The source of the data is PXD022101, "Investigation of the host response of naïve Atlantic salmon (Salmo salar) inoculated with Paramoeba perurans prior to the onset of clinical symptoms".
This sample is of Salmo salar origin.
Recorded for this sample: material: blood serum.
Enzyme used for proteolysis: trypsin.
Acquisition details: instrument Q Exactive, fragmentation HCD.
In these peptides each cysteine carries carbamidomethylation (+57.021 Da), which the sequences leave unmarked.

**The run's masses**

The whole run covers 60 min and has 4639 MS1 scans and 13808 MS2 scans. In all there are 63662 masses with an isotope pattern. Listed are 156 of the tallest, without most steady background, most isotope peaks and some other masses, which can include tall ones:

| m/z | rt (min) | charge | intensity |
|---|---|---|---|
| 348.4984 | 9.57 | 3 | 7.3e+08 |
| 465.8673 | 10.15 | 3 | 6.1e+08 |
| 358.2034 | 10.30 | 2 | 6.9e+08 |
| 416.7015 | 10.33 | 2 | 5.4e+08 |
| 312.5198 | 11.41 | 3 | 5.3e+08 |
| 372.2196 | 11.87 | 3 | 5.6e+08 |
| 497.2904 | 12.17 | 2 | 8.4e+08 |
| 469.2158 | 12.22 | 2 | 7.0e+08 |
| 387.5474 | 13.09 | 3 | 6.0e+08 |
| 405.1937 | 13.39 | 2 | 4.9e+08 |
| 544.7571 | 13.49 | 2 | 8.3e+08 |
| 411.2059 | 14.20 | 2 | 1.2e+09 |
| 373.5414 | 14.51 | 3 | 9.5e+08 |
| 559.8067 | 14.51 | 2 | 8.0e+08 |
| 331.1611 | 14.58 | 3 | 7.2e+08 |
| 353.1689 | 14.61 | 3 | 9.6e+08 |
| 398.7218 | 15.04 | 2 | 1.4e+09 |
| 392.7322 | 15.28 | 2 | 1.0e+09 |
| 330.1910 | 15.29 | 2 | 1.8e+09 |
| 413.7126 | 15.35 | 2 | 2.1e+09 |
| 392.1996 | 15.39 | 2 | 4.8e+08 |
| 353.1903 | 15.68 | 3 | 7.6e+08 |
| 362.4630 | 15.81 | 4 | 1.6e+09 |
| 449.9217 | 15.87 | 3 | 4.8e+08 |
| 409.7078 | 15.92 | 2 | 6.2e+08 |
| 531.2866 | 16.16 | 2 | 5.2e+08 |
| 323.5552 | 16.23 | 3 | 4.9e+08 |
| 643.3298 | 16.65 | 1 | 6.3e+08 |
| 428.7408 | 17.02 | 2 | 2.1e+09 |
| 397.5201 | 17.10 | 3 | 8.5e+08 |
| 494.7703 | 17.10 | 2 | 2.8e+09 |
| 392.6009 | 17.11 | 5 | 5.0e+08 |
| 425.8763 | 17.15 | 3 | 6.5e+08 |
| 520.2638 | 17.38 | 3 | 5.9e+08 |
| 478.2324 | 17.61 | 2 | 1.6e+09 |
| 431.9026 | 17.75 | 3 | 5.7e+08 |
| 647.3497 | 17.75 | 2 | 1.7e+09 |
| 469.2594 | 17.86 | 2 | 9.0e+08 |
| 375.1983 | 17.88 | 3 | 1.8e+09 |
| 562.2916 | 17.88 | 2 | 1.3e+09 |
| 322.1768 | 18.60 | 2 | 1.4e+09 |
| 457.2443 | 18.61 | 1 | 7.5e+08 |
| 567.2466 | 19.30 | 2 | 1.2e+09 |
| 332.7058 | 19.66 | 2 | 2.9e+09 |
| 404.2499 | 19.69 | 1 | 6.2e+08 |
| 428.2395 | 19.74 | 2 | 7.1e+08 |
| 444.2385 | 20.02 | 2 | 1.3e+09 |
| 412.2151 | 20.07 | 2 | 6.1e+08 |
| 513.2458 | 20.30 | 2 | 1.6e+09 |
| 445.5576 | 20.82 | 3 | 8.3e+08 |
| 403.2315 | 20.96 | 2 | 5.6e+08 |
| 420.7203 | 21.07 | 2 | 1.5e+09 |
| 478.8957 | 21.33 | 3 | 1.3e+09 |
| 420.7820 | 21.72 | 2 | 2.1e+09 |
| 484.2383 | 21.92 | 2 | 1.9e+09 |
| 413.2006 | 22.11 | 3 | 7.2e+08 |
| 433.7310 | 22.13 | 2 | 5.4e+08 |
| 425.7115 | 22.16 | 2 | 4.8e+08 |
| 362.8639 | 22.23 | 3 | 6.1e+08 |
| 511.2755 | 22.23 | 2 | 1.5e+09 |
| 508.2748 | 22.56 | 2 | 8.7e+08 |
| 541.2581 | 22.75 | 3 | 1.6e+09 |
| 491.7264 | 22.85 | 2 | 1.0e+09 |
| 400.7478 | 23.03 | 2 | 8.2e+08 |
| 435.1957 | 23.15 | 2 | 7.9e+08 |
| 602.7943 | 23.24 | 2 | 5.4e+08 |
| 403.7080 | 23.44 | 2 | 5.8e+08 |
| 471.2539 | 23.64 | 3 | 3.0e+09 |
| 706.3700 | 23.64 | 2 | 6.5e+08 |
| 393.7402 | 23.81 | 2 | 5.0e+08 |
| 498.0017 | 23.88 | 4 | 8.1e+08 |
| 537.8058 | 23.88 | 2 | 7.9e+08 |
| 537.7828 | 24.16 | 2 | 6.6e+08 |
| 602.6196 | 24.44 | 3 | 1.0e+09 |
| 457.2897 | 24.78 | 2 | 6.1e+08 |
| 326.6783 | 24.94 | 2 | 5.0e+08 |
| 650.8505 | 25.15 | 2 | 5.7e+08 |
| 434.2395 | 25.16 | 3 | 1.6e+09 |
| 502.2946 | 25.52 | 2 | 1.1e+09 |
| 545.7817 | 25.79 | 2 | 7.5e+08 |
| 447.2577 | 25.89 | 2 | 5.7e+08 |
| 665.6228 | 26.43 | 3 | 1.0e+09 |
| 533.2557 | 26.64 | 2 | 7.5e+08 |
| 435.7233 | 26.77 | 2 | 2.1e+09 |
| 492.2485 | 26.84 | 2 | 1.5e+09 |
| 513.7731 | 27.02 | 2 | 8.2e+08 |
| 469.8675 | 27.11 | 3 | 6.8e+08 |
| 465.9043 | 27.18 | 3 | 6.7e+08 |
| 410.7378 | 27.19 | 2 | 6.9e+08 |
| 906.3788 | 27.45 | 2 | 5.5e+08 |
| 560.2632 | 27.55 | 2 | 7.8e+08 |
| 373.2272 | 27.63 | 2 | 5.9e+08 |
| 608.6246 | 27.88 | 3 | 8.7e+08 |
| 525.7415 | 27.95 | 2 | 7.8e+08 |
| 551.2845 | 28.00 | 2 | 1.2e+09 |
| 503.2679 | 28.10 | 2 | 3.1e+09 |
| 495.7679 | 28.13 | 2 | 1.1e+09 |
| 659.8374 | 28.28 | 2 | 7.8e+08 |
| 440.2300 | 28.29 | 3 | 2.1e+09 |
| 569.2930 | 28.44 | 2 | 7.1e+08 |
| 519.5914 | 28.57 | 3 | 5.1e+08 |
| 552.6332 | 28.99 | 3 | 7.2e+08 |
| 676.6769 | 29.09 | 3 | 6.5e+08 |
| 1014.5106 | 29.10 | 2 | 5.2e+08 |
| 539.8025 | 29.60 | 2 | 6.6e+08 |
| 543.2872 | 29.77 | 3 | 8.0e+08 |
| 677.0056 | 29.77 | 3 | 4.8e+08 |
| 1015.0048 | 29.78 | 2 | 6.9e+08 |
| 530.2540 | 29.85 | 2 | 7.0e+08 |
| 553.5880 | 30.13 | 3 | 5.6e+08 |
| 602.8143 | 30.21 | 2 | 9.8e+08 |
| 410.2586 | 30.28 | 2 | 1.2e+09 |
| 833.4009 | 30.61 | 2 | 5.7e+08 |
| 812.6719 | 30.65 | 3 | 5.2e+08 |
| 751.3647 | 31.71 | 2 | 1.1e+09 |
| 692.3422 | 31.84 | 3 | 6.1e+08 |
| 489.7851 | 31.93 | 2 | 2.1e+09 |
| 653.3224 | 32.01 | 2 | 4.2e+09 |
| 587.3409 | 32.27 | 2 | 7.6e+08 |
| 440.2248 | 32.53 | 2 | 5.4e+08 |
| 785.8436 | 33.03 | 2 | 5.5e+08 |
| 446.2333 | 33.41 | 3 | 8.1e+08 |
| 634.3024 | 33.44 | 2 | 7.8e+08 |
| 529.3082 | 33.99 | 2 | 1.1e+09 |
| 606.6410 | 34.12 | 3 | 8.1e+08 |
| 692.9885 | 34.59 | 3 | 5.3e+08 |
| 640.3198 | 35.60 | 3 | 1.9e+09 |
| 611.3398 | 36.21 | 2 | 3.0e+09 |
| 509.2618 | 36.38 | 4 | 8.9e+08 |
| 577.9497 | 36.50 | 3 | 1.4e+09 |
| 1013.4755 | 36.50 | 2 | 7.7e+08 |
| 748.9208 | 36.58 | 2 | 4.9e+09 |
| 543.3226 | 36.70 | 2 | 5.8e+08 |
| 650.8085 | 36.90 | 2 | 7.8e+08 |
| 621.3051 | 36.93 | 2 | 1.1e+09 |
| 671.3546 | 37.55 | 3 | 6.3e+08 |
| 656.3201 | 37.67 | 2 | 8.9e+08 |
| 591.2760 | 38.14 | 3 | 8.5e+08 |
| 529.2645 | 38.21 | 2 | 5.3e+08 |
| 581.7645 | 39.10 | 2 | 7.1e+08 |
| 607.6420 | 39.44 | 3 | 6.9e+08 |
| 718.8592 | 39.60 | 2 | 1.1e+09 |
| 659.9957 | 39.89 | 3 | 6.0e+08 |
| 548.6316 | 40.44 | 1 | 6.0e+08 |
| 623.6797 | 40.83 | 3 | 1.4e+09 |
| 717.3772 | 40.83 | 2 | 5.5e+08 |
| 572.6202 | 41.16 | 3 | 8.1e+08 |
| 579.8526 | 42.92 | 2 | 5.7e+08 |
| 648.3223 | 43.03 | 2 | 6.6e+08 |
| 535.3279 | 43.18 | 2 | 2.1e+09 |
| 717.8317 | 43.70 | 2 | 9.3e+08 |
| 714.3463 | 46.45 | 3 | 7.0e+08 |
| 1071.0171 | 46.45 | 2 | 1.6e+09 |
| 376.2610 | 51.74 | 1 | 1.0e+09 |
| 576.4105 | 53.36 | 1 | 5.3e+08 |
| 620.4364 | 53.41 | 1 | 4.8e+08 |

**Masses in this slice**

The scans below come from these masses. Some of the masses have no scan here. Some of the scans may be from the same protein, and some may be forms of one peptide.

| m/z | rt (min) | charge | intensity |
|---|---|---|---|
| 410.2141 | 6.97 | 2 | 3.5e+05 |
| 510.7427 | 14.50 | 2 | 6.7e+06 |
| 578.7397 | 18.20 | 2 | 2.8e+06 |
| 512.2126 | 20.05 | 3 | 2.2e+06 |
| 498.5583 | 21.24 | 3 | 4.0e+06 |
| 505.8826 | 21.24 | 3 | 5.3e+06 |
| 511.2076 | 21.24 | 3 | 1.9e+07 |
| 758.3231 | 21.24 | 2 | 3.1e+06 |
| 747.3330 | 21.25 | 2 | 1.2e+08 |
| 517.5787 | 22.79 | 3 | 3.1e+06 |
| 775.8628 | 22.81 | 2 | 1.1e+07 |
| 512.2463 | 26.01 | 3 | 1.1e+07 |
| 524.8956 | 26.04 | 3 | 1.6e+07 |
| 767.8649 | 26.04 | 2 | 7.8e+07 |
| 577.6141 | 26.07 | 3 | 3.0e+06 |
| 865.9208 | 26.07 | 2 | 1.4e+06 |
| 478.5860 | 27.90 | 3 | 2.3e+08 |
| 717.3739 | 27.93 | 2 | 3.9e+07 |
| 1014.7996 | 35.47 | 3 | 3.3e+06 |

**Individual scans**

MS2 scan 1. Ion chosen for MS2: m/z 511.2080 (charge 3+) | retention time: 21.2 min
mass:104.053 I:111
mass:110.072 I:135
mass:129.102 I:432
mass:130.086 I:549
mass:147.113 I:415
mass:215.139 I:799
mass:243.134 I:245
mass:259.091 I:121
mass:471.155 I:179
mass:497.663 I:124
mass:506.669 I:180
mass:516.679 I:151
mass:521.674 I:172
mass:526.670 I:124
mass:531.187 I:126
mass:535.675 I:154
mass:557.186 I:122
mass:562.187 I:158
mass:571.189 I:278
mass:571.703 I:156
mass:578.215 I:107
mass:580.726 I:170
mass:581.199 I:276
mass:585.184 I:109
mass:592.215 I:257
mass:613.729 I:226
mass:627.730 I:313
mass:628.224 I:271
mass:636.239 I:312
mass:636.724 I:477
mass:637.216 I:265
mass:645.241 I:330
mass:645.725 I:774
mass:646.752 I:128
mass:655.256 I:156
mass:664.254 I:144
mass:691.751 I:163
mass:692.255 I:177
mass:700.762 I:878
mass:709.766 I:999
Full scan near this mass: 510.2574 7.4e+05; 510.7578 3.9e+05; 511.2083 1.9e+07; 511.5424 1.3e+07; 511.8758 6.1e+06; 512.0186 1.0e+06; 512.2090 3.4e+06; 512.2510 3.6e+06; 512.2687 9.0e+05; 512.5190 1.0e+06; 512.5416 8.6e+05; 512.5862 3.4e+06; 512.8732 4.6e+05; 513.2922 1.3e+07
Labelled peaks: y1 +K at 147.113, y10 2+ at 531.187, y11 2+ +V at 580.726, y12 2+ +E at 645.241, y13 2+ +E at 709.766, b2 +IE at 243.134, y1-H2O at 129.102, y1-NH3 at 130.086, y12-H2O 2+ at 636.239, y12-NH3 2+ at 636.724, y13-H2O 2+ at 700.762, a2 at 215.139, int EE at 259.091, imm M at 104.053
Sequence: IEEVSSGPGCEAMK with a calcium ion in place of two protons (+37.947 Da) (unlocalised) 40%; else something else 60%
Protein: Fibrinogen alpha chain (LOC106578169, A0A1S3N9Y0), if the peptide is right

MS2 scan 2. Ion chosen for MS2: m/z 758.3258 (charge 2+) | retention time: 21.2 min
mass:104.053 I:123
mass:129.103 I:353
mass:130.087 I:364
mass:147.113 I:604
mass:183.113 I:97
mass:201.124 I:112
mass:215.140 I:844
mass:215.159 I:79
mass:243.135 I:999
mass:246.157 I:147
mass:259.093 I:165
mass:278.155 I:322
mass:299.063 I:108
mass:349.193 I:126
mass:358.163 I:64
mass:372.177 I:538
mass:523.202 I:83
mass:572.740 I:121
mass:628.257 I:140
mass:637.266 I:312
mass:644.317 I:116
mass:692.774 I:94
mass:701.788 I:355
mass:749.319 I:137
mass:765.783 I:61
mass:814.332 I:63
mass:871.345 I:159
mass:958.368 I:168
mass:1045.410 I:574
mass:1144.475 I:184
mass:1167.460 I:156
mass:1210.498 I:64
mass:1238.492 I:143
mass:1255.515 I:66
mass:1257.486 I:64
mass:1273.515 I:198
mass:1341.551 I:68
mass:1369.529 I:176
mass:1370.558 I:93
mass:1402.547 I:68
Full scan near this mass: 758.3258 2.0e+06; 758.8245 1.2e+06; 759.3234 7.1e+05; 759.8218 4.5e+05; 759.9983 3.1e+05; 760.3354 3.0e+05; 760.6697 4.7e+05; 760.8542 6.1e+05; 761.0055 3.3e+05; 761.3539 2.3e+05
Labelled peaks: y1 +K at 147.113, y2 +M at 278.155, y3 +A at 349.193, y7 at 814.332, y8 +G at 871.345, y9 +S at 958.368, y10 +S at 1045.410, y10 2+ at 523.202, y11 +V at 1144.475, y11 2+ at 572.740, y12 +E at 1273.515, y12 2+ at 637.266, y13 +E at 1402.547, y13 2+ at 701.788, b2 +IE at 243.135, b3 +E at 372.177, b11 at 1167.460, b12 +A at 1238.492, b13 +M at 1369.529, y1-H2O at 129.103, y1-NH3 at 130.087, y12-H2O at 1255.515, y12-H2O 2+ at 628.257, y13-H2O 2+ at 692.774, a2 at 215.140, a12 at 1210.498, a13 at 1341.551, parent-H2O 2+ at 749.319, int EE at 259.093, int EEV at 358.163, imm M at 104.053
Sequence: IEEVSSGPGCEAMK plus a sodium ion in place of a proton (+21.982 Da), site not determined 90%
Protein: Fibrinogen alpha chain (LOC106578169, A0A1S3N9Y0)

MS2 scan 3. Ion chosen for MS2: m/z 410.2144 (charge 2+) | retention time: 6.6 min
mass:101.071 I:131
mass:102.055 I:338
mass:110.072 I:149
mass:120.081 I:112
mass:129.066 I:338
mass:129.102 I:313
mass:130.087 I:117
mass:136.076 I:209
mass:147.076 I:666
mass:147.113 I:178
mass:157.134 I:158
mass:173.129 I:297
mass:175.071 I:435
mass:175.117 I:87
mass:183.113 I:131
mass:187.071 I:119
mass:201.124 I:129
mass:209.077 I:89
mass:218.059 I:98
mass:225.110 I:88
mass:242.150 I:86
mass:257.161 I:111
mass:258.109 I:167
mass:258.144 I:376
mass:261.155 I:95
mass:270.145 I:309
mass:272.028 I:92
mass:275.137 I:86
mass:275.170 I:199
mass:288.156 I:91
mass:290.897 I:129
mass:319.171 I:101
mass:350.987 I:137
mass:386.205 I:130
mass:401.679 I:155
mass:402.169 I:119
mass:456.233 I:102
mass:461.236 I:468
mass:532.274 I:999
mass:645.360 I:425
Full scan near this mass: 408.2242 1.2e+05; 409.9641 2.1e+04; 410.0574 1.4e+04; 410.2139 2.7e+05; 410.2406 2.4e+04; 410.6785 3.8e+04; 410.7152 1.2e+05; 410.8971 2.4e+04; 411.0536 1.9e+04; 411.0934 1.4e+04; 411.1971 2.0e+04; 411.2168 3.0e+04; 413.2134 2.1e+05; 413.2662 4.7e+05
Labelled peaks: y1 +K at 147.113, y2 +Q at 275.170, y4 +GE at 461.236, y5 +A at 532.274, y6 +L at 645.360, b2 +SS at 175.071, b3 +L at 288.156, y1-H2O at 129.102, y1-NH3 at 130.087, y2-H2O at 257.161, y2-NH3 at 258.144, y3-H2O at 386.205, b3-H2O at 270.145, a2 at 147.076, int AG at 129.066, int SL-CO at 173.129, int SL-H2O at 183.113, int GE at 187.071, int SL at 201.124, int LAG at 242.150, int EQ at 258.109, imm Q at 101.071, imm E at 102.055
Sequence: SSLAGEQK 98%
Protein: Fibrinogen alpha chain (LOC106578169, A0A1S3N9Y0)

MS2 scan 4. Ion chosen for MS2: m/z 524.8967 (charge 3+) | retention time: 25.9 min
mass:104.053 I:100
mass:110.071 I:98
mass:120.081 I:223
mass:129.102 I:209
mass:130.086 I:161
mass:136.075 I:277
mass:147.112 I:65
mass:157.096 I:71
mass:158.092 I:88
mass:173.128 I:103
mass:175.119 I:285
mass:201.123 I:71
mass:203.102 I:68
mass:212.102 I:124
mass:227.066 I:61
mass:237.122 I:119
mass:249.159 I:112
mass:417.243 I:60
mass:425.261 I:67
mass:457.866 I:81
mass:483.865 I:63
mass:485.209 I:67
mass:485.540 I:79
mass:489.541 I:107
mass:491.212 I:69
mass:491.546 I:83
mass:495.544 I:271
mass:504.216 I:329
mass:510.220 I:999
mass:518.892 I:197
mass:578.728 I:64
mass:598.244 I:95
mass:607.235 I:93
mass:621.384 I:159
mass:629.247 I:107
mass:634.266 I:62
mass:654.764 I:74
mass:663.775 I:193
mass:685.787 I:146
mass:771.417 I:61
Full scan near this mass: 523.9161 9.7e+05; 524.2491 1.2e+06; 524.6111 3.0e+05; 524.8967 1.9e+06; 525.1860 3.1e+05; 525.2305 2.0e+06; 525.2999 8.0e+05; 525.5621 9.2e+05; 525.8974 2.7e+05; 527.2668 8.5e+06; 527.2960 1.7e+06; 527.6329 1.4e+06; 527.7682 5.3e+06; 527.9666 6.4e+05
Labelled peaks: y1 +R at 175.119, y14 2+ at 578.728, y15 2+ +T at 629.247, y16 2+ +I at 685.787, y17 3+ +T at 491.212, b2 +TT at 203.102, y1-NH3 at 158.092, parent-H2O 3+ at 518.892, imm M at 104.053, y17 3+ isotope at 491.546
Sequence: TTITELGGGGGGGGGGMR + a calcium ion in place of two protons (+37.947 Da) (site open) 40%; else something else 60%
Protein: Fibrinogen alpha chain (LOC106578169, A0A1S3N9Y0), if the peptide is right

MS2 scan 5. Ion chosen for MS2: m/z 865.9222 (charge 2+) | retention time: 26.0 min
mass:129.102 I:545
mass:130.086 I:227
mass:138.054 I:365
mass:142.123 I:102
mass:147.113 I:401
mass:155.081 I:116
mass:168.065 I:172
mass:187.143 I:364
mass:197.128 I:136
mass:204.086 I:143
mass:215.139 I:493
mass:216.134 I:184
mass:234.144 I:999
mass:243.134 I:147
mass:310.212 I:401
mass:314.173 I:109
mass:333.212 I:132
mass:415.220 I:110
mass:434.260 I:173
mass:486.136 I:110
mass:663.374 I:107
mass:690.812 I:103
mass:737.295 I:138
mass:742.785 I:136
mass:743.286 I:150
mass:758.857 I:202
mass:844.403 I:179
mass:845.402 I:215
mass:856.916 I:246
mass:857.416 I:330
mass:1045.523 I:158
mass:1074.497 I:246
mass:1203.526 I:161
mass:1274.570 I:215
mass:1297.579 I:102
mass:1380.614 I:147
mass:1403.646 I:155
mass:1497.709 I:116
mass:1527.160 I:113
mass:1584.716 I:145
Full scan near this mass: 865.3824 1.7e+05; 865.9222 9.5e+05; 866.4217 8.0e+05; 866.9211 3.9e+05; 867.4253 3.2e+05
Labelled peaks: y1 +K at 147.113, y2 +S at 234.144, y3 +V at 333.212, y4 +T at 434.260, y7 +SAA at 663.374, y13 at 1203.526, y14 +A at 1274.570, y15 +E at 1403.646, y16 2+ +L at 758.857, b2 +LT at 215.139, b14 at 1297.579, b16 +TV at 1497.709, b17 +S at 1584.716, y1-H2O at 129.102, y1-NH3 at 130.086, y2-H2O at 216.134, b2-H2O at 197.128, b3-H2O at 310.212, b15-H2O at 1380.614, a2 at 187.143, parent-H2O 2+ at 856.916, parent-NH3 2+ at 857.416, int LE at 243.134, int TLEA at 415.220
Sequence: LTLEAEGSSASSAATVSK and a sodium ion in place of a proton (+21.982 Da), position not fixed by the fragments 90%
Protein: Fibrinogen alpha chain (LOC106578169, A0A1S3N9Y0)

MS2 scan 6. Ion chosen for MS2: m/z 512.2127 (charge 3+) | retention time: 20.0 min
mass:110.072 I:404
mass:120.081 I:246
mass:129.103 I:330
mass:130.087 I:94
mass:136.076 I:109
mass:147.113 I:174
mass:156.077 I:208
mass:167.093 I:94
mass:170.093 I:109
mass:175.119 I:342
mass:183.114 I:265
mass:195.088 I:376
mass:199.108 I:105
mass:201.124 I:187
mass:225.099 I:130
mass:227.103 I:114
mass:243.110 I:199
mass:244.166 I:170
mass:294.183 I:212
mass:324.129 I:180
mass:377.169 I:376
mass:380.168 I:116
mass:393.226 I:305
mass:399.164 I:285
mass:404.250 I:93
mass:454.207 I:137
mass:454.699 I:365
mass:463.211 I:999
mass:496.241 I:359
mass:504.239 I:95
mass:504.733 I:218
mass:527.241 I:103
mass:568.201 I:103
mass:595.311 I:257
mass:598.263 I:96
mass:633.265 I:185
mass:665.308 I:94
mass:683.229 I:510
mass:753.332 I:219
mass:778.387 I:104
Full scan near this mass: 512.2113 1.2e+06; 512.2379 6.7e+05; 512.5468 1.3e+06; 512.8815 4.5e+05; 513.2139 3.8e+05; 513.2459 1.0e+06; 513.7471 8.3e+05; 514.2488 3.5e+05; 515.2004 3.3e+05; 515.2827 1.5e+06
Labelled peaks: y1 +H at 156.077, y2 +S at 243.110, y3 +H at 380.168, y4 +F at 527.241, y6 +PE at 753.332, y6 2+ at 377.169, b2 +GH at 195.088, b3 +E at 324.129, b5 +ED at 568.201, b6 +D at 683.229, y2-H2O at 225.099, a2 at 167.093, int PEFHS at 598.263, imm H at 110.072, imm F at 120.081
Sequence: GHEEDDVPEFHSH 99%
Protein: Fibrinogen alpha chain (LOC106578169, A0A1S3N9Y0)

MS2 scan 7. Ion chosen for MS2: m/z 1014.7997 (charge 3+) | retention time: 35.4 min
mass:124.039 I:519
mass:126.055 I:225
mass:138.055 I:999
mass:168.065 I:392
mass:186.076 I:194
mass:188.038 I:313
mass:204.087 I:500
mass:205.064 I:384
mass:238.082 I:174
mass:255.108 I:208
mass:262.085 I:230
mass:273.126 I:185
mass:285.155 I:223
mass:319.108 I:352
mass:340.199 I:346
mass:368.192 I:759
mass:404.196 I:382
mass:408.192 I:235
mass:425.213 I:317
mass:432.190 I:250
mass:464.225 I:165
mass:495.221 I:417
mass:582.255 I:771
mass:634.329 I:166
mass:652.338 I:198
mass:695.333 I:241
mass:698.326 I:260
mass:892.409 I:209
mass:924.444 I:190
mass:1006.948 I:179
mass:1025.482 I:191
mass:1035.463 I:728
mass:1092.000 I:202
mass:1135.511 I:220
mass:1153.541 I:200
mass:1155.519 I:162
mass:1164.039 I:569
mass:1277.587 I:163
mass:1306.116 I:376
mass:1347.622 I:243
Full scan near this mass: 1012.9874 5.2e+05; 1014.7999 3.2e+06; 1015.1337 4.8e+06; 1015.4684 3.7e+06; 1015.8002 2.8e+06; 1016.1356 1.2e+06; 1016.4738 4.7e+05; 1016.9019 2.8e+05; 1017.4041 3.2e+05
Labelled peaks: y3 +CTK at 408.192, y4 +S at 495.221, y5 +S at 582.255, y6 +I at 695.333, y8 +TQ at 924.444, y9 +T at 1025.482, y10 +Q at 1153.541, y12 +GH at 1347.622, y16 2+ at 892.409, y19 2+ +GGD at 1006.948, y20 2+ +G at 1035.463, y21 2+ +L at 1092.000, y22 2+ +S at 1135.511, y23 2+ +G at 1164.039, y26 2+ +GGL at 1277.587, y27 2+ +G at 1306.116, b2 +GM[Oxidation] at 205.064, b3 +G at 262.085, b4 +G at 319.108, b5 +L at 432.190, y23-NH3 2+ at 1155.519, b4-CH4SO at 255.108, b5-CH4SO at 368.192, b6-CH4SO at 425.213, b9-CH4SO at 652.338, b9-H2O at 698.326, a5 at 404.196, int GGLG at 285.155
Sequence: GM[Oxidation]GGLGGGLGSLGGGDFTSTGHQTTQISSCTK 99%
Protein: Fibrinogen alpha chain (LOC106578169, A0A1S3N9Y0)

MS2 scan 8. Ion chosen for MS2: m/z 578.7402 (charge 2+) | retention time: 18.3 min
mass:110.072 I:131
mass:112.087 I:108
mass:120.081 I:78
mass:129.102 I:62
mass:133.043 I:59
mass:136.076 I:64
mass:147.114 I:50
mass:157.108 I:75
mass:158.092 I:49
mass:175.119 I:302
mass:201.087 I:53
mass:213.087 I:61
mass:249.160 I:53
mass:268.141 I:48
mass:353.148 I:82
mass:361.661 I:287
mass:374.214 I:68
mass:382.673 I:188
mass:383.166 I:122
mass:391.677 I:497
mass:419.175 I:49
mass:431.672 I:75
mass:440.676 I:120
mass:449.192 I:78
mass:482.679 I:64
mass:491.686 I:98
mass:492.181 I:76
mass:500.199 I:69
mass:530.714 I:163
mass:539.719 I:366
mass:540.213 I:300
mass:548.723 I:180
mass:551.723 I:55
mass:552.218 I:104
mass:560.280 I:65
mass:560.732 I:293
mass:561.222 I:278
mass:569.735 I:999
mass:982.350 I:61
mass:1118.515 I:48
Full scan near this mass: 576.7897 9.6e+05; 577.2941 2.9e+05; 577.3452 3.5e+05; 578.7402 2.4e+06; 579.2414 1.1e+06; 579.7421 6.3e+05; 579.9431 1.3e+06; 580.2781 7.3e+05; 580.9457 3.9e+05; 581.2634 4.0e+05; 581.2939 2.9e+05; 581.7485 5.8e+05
Labelled peaks: no assignments
Sequence: not identified

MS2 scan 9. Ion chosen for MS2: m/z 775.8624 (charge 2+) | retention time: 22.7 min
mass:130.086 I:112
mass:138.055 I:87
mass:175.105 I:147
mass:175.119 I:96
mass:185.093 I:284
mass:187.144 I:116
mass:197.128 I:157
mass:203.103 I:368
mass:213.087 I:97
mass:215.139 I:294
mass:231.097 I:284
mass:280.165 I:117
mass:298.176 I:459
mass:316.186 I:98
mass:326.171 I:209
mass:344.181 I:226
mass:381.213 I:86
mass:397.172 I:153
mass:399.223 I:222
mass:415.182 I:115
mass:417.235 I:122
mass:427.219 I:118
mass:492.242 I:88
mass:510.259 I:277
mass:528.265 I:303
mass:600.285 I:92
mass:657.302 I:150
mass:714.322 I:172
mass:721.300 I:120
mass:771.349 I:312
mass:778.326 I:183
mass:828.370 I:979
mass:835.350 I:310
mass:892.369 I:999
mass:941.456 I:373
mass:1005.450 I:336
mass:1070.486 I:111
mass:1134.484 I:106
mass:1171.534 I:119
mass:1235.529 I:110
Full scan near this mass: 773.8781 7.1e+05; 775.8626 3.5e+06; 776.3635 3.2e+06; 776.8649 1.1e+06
Labelled peaks: y1 +R at 175.119, y9 at 721.300, y10 +G at 778.326, y11 +G at 835.350, y12 +G at 892.369, y13 +L at 1005.450, y14 +E at 1134.484, y15 +T at 1235.529, b2 +TT at 203.103, b3 +I at 316.186, b4 +T at 417.235, y8-CH4SO at 600.285, y9-CH4SO at 657.302, y11-CH4SO at 771.349, y12-CH4SO at 828.370, y13-CH4SO at 941.456, b2-H2O at 185.093, b3-H2O at 298.176, b4-H2O at 399.223, b5-H2O at 528.265, a2 at 175.105, int TI-CO at 187.144, int TI-H2O at 197.128, int TE-H2O at 213.087, int TI at 215.139, int TE at 231.097, int ITE-H2O at 326.171, int ITE at 344.181
Sequence: TTITELGGGGGGGGGGM[Oxidation]R 99%
Protein: Fibrinogen alpha chain (LOC106578169, A0A1S3N9Y0)

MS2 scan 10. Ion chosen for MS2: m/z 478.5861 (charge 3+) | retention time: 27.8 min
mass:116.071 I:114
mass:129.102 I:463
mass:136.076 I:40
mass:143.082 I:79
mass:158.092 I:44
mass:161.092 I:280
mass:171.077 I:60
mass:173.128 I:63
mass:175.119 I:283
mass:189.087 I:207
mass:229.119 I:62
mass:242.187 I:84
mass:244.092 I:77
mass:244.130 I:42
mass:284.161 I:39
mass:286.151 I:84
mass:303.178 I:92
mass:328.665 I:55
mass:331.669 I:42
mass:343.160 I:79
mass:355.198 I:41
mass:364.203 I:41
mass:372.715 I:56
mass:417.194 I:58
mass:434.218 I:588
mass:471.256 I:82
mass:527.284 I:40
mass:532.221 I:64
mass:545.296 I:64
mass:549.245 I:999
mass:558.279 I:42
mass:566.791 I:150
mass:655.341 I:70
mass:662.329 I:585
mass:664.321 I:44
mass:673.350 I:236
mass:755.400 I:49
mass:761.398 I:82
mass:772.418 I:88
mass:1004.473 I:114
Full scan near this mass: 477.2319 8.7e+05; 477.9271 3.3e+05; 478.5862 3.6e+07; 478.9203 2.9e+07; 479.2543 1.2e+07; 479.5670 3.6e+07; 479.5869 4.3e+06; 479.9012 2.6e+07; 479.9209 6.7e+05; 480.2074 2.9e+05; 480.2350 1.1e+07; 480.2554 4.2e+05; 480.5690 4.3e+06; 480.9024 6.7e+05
Labelled peaks: y1 +R at 175.119, y2 +Q at 303.178, y3 +M at 434.218, y4 +D at 549.245, y5 +I at 662.329, y5 2+ at 331.669, y6 +V at 761.398, y9 2+ +KDQ at 566.791, b2 +TS at 189.087, b5 +IKD at 545.296, b6 +Q at 673.350, b7 +V at 772.418, y1-NH3 at 158.092, y2-NH3 at 286.151, y3-NH3 at 417.194, y4-NH3 at 532.221, y9-NH3 2+ at 558.279, b2-H2O at 171.077, b3-H2O at 284.161, b5-H2O at 527.284, b6-H2O at 655.341, b6-NH3 2+ at 328.665, b7-NH3 at 755.400, a2 at 161.092, int ID at 229.119, int IK at 242.187, int DQ at 244.092, int KD at 244.130, int DQV at 343.160, int KDQV at 471.256
Sequence: TSIKDQVIDMQR 99%
Protein: Fibrinogen alpha chain (LOC106578169, A0A1S3N9Y0)

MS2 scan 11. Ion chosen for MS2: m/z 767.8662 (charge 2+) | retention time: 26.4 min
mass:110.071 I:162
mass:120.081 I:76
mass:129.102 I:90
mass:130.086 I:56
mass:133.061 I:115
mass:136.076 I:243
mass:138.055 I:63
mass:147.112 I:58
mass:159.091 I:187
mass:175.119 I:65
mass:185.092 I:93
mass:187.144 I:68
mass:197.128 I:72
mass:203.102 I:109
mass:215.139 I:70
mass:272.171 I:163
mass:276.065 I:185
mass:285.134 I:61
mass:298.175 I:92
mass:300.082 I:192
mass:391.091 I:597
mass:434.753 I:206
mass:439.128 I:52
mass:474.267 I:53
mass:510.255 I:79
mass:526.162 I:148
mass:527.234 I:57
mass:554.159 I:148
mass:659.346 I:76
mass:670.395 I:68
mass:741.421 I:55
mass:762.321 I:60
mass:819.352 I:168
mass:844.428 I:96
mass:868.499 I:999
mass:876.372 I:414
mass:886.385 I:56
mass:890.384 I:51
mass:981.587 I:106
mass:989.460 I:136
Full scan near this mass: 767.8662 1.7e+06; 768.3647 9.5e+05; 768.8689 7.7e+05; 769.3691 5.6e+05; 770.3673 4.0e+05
Compared with scan 9, the neutral mass is about 15.99 Da lighter. Shared peaks include that scan's b2 and y1. Shifted by that mass: that scan's y10 to 762.321, y11 to 819.352, y12 to 876.372, y13 to 989.460.
Labelled peaks: y1 +R at 175.119, y10 at 762.321, y11 +G at 819.352, y12 +G at 876.372, y13 +L at 989.460, b2 +TT at 203.102, b2-H2O at 185.092, b3-H2O at 298.175
Sequence: TTITELGGGGGGGGGGMR 90%
Protein: Fibrinogen alpha chain (LOC106578169, A0A1S3N9Y0)
Apparently also in the isolation window: DCDYLPTGNKVPR (2+, m/z 767.87): y2 at 272.171, b2 at 276.065, b3 at 391.091, y6 at 670.395, y8 at 868.499, y9 at 981.587

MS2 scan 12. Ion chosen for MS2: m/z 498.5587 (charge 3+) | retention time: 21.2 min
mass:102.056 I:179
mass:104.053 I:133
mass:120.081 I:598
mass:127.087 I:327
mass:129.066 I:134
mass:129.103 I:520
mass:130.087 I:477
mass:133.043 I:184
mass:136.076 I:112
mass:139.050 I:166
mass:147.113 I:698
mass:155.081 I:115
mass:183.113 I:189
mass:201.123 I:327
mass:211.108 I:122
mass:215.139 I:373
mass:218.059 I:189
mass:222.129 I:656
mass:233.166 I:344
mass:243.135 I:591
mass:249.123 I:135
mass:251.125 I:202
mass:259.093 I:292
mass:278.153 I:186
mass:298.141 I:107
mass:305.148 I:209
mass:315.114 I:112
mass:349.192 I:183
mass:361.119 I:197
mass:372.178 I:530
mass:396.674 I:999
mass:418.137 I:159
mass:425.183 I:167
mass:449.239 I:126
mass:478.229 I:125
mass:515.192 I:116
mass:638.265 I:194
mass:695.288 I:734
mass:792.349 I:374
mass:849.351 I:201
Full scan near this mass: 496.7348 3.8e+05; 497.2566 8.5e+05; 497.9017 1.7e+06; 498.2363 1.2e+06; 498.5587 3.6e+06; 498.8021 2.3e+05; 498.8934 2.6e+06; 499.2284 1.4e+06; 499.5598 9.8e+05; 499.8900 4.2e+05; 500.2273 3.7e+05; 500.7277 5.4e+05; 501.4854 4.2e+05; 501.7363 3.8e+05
Relative to scan 2, the neutral mass is about 21.98 Da lighter. The peaks in common include scan 2's b2, b3, y1, y2 and y3. Moved by the same mass: scan 2's y7 to 792.349, y8 to 849.351.
Labelled peaks: y1 +K at 147.113, y2 +M at 278.153, y3 +A at 349.192, y4 +E at 478.229, y5 +C at 638.265, y6 +G at 695.288, y7 +P at 792.349, y7 2+ at 396.674, y8 +G at 849.351, y8 2+ at 425.183, b2 +IE at 243.135, b3 +E at 372.178, y1-H2O at 129.103, y1-NH3 at 130.087, a2 at 215.139, int GP-CO at 127.087, int GP at 155.081, int GC at 218.059, int EE at 259.093, int PGC at 315.114, int CEA at 361.119, int GCEA at 418.137, int PGCEA at 515.192, imm E at 102.056, imm M at 104.053, imm C(cam) at 133.043
Sequence: IEEVSSGPGCEAMK 99%
Protein: Fibrinogen alpha chain (LOC106578169, A0A1S3N9Y0)

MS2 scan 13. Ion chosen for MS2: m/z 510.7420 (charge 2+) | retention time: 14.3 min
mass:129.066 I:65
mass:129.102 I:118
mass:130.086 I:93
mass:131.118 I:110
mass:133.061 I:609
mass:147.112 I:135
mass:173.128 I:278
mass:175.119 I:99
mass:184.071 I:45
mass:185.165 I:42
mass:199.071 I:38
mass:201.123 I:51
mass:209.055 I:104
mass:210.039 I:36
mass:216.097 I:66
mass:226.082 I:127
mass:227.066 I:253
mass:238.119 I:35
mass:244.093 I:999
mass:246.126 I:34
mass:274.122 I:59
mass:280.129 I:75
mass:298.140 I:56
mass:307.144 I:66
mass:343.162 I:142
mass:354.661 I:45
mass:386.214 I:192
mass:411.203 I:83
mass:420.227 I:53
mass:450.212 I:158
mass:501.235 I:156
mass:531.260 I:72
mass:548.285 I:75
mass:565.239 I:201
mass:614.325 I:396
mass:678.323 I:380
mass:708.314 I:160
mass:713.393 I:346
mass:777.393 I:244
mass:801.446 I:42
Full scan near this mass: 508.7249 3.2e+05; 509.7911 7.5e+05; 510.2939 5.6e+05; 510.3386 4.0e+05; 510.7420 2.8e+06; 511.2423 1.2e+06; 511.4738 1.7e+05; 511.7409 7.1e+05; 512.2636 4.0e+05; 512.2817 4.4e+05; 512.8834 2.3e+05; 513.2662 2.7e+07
Labelled peaks: y1 +R at 175.119, y3 +M[Oxidation]Q at 450.212, y4 +D at 565.239, y5 +I at 678.323, y6 +V at 777.393, b2 +DQ at 244.093, b3 +V at 343.162, y3-CH4SO at 386.214, y5-CH4SO at 614.325, y6-CH4SO at 713.393, b2-H2O at 226.082, b2-NH3 at 227.066, a2 at 216.097
Sequence: DQVIDM[Oxidation]QR 99%
Protein: Fibrinogen alpha chain (LOC106578169, A0A1S3N9Y0)

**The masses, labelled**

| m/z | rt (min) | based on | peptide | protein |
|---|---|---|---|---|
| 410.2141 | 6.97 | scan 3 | SSLAGEQK | Fibrinogen alpha chain (A0A1S3N9Y0) |
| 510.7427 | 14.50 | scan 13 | DQVIDM[Oxidation]QR | Fibrinogen alpha chain (A0A1S3N9Y0) |
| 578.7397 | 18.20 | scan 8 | unknown | - |
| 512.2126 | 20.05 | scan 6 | GHEEDDVPEFHSH | Fibrinogen alpha chain (A0A1S3N9Y0) |
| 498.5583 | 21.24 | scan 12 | IEEVSSGPGCEAMK | Fibrinogen alpha chain (A0A1S3N9Y0) |
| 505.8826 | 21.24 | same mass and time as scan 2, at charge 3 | IEEVSSGPGCEAMK with a sodium ion in place of a proton (+21.982 Da); the site is not settled | Fibrinogen alpha chain (A0A1S3N9Y0) |
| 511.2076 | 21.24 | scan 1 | IEEVSSGPGCEAMK with a calcium ion in place of two protons (+37.947 Da); the site is not settled (only a guess) | Fibrinogen alpha chain (A0A1S3N9Y0), if the peptide is right |
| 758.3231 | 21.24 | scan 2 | IEEVSSGPGCEAMK + a sodium ion in place of a proton (+21.982 Da) (site open) | Fibrinogen alpha chain (A0A1S3N9Y0) |
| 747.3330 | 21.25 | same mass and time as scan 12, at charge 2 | IEEVSSGPGCEAMK | Fibrinogen alpha chain (A0A1S3N9Y0) |
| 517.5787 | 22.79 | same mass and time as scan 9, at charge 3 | TTITELGGGGGGGGGGM[Oxidation]R | Fibrinogen alpha chain (A0A1S3N9Y0) |
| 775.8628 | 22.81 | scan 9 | TTITELGGGGGGGGGGM[Oxidation]R | Fibrinogen alpha chain (A0A1S3N9Y0) |
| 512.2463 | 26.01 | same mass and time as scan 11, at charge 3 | TTITELGGGGGGGGGGMR | Fibrinogen alpha chain (A0A1S3N9Y0) |
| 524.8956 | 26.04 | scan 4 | TTITELGGGGGGGGGGMR plus a calcium ion in place of two protons (+37.947 Da), site not determined (only a guess) | Fibrinogen alpha chain (A0A1S3N9Y0), if the peptide is right |
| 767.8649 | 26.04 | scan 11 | TTITELGGGGGGGGGGMR | Fibrinogen alpha chain (A0A1S3N9Y0) |
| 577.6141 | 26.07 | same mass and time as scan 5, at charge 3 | LTLEAEGSSASSAATVSK + a sodium ion in place of a proton (+21.982 Da) (site open) | Fibrinogen alpha chain (A0A1S3N9Y0) |
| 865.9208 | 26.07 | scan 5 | LTLEAEGSSASSAATVSK with a sodium ion in place of a proton (+21.982 Da) (unlocalised) | Fibrinogen alpha chain (A0A1S3N9Y0) |
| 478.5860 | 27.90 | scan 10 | TSIKDQVIDMQR | Fibrinogen alpha chain (A0A1S3N9Y0) |
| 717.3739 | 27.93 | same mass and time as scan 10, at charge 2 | TSIKDQVIDMQR | Fibrinogen alpha chain (A0A1S3N9Y0) |
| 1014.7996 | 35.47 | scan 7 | GM[Oxidation]GGLGGGLGSLGGGDFTSTGHQTTQISSCTK | Fibrinogen alpha chain (A0A1S3N9Y0) |

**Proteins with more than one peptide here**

- Scans 2, 3, 5, 6, 7, 9, 10, 11, 12 and 13: 8 peptides of Fibrinogen alpha chain (LOC106578169, A0A1S3N9Y0). These scans cover residues 154-165, 237-244, 256-273, 310-327, 337-368, 385-398 and 468-480 of its 503 residues. Scans 1 and 4 may belong here too.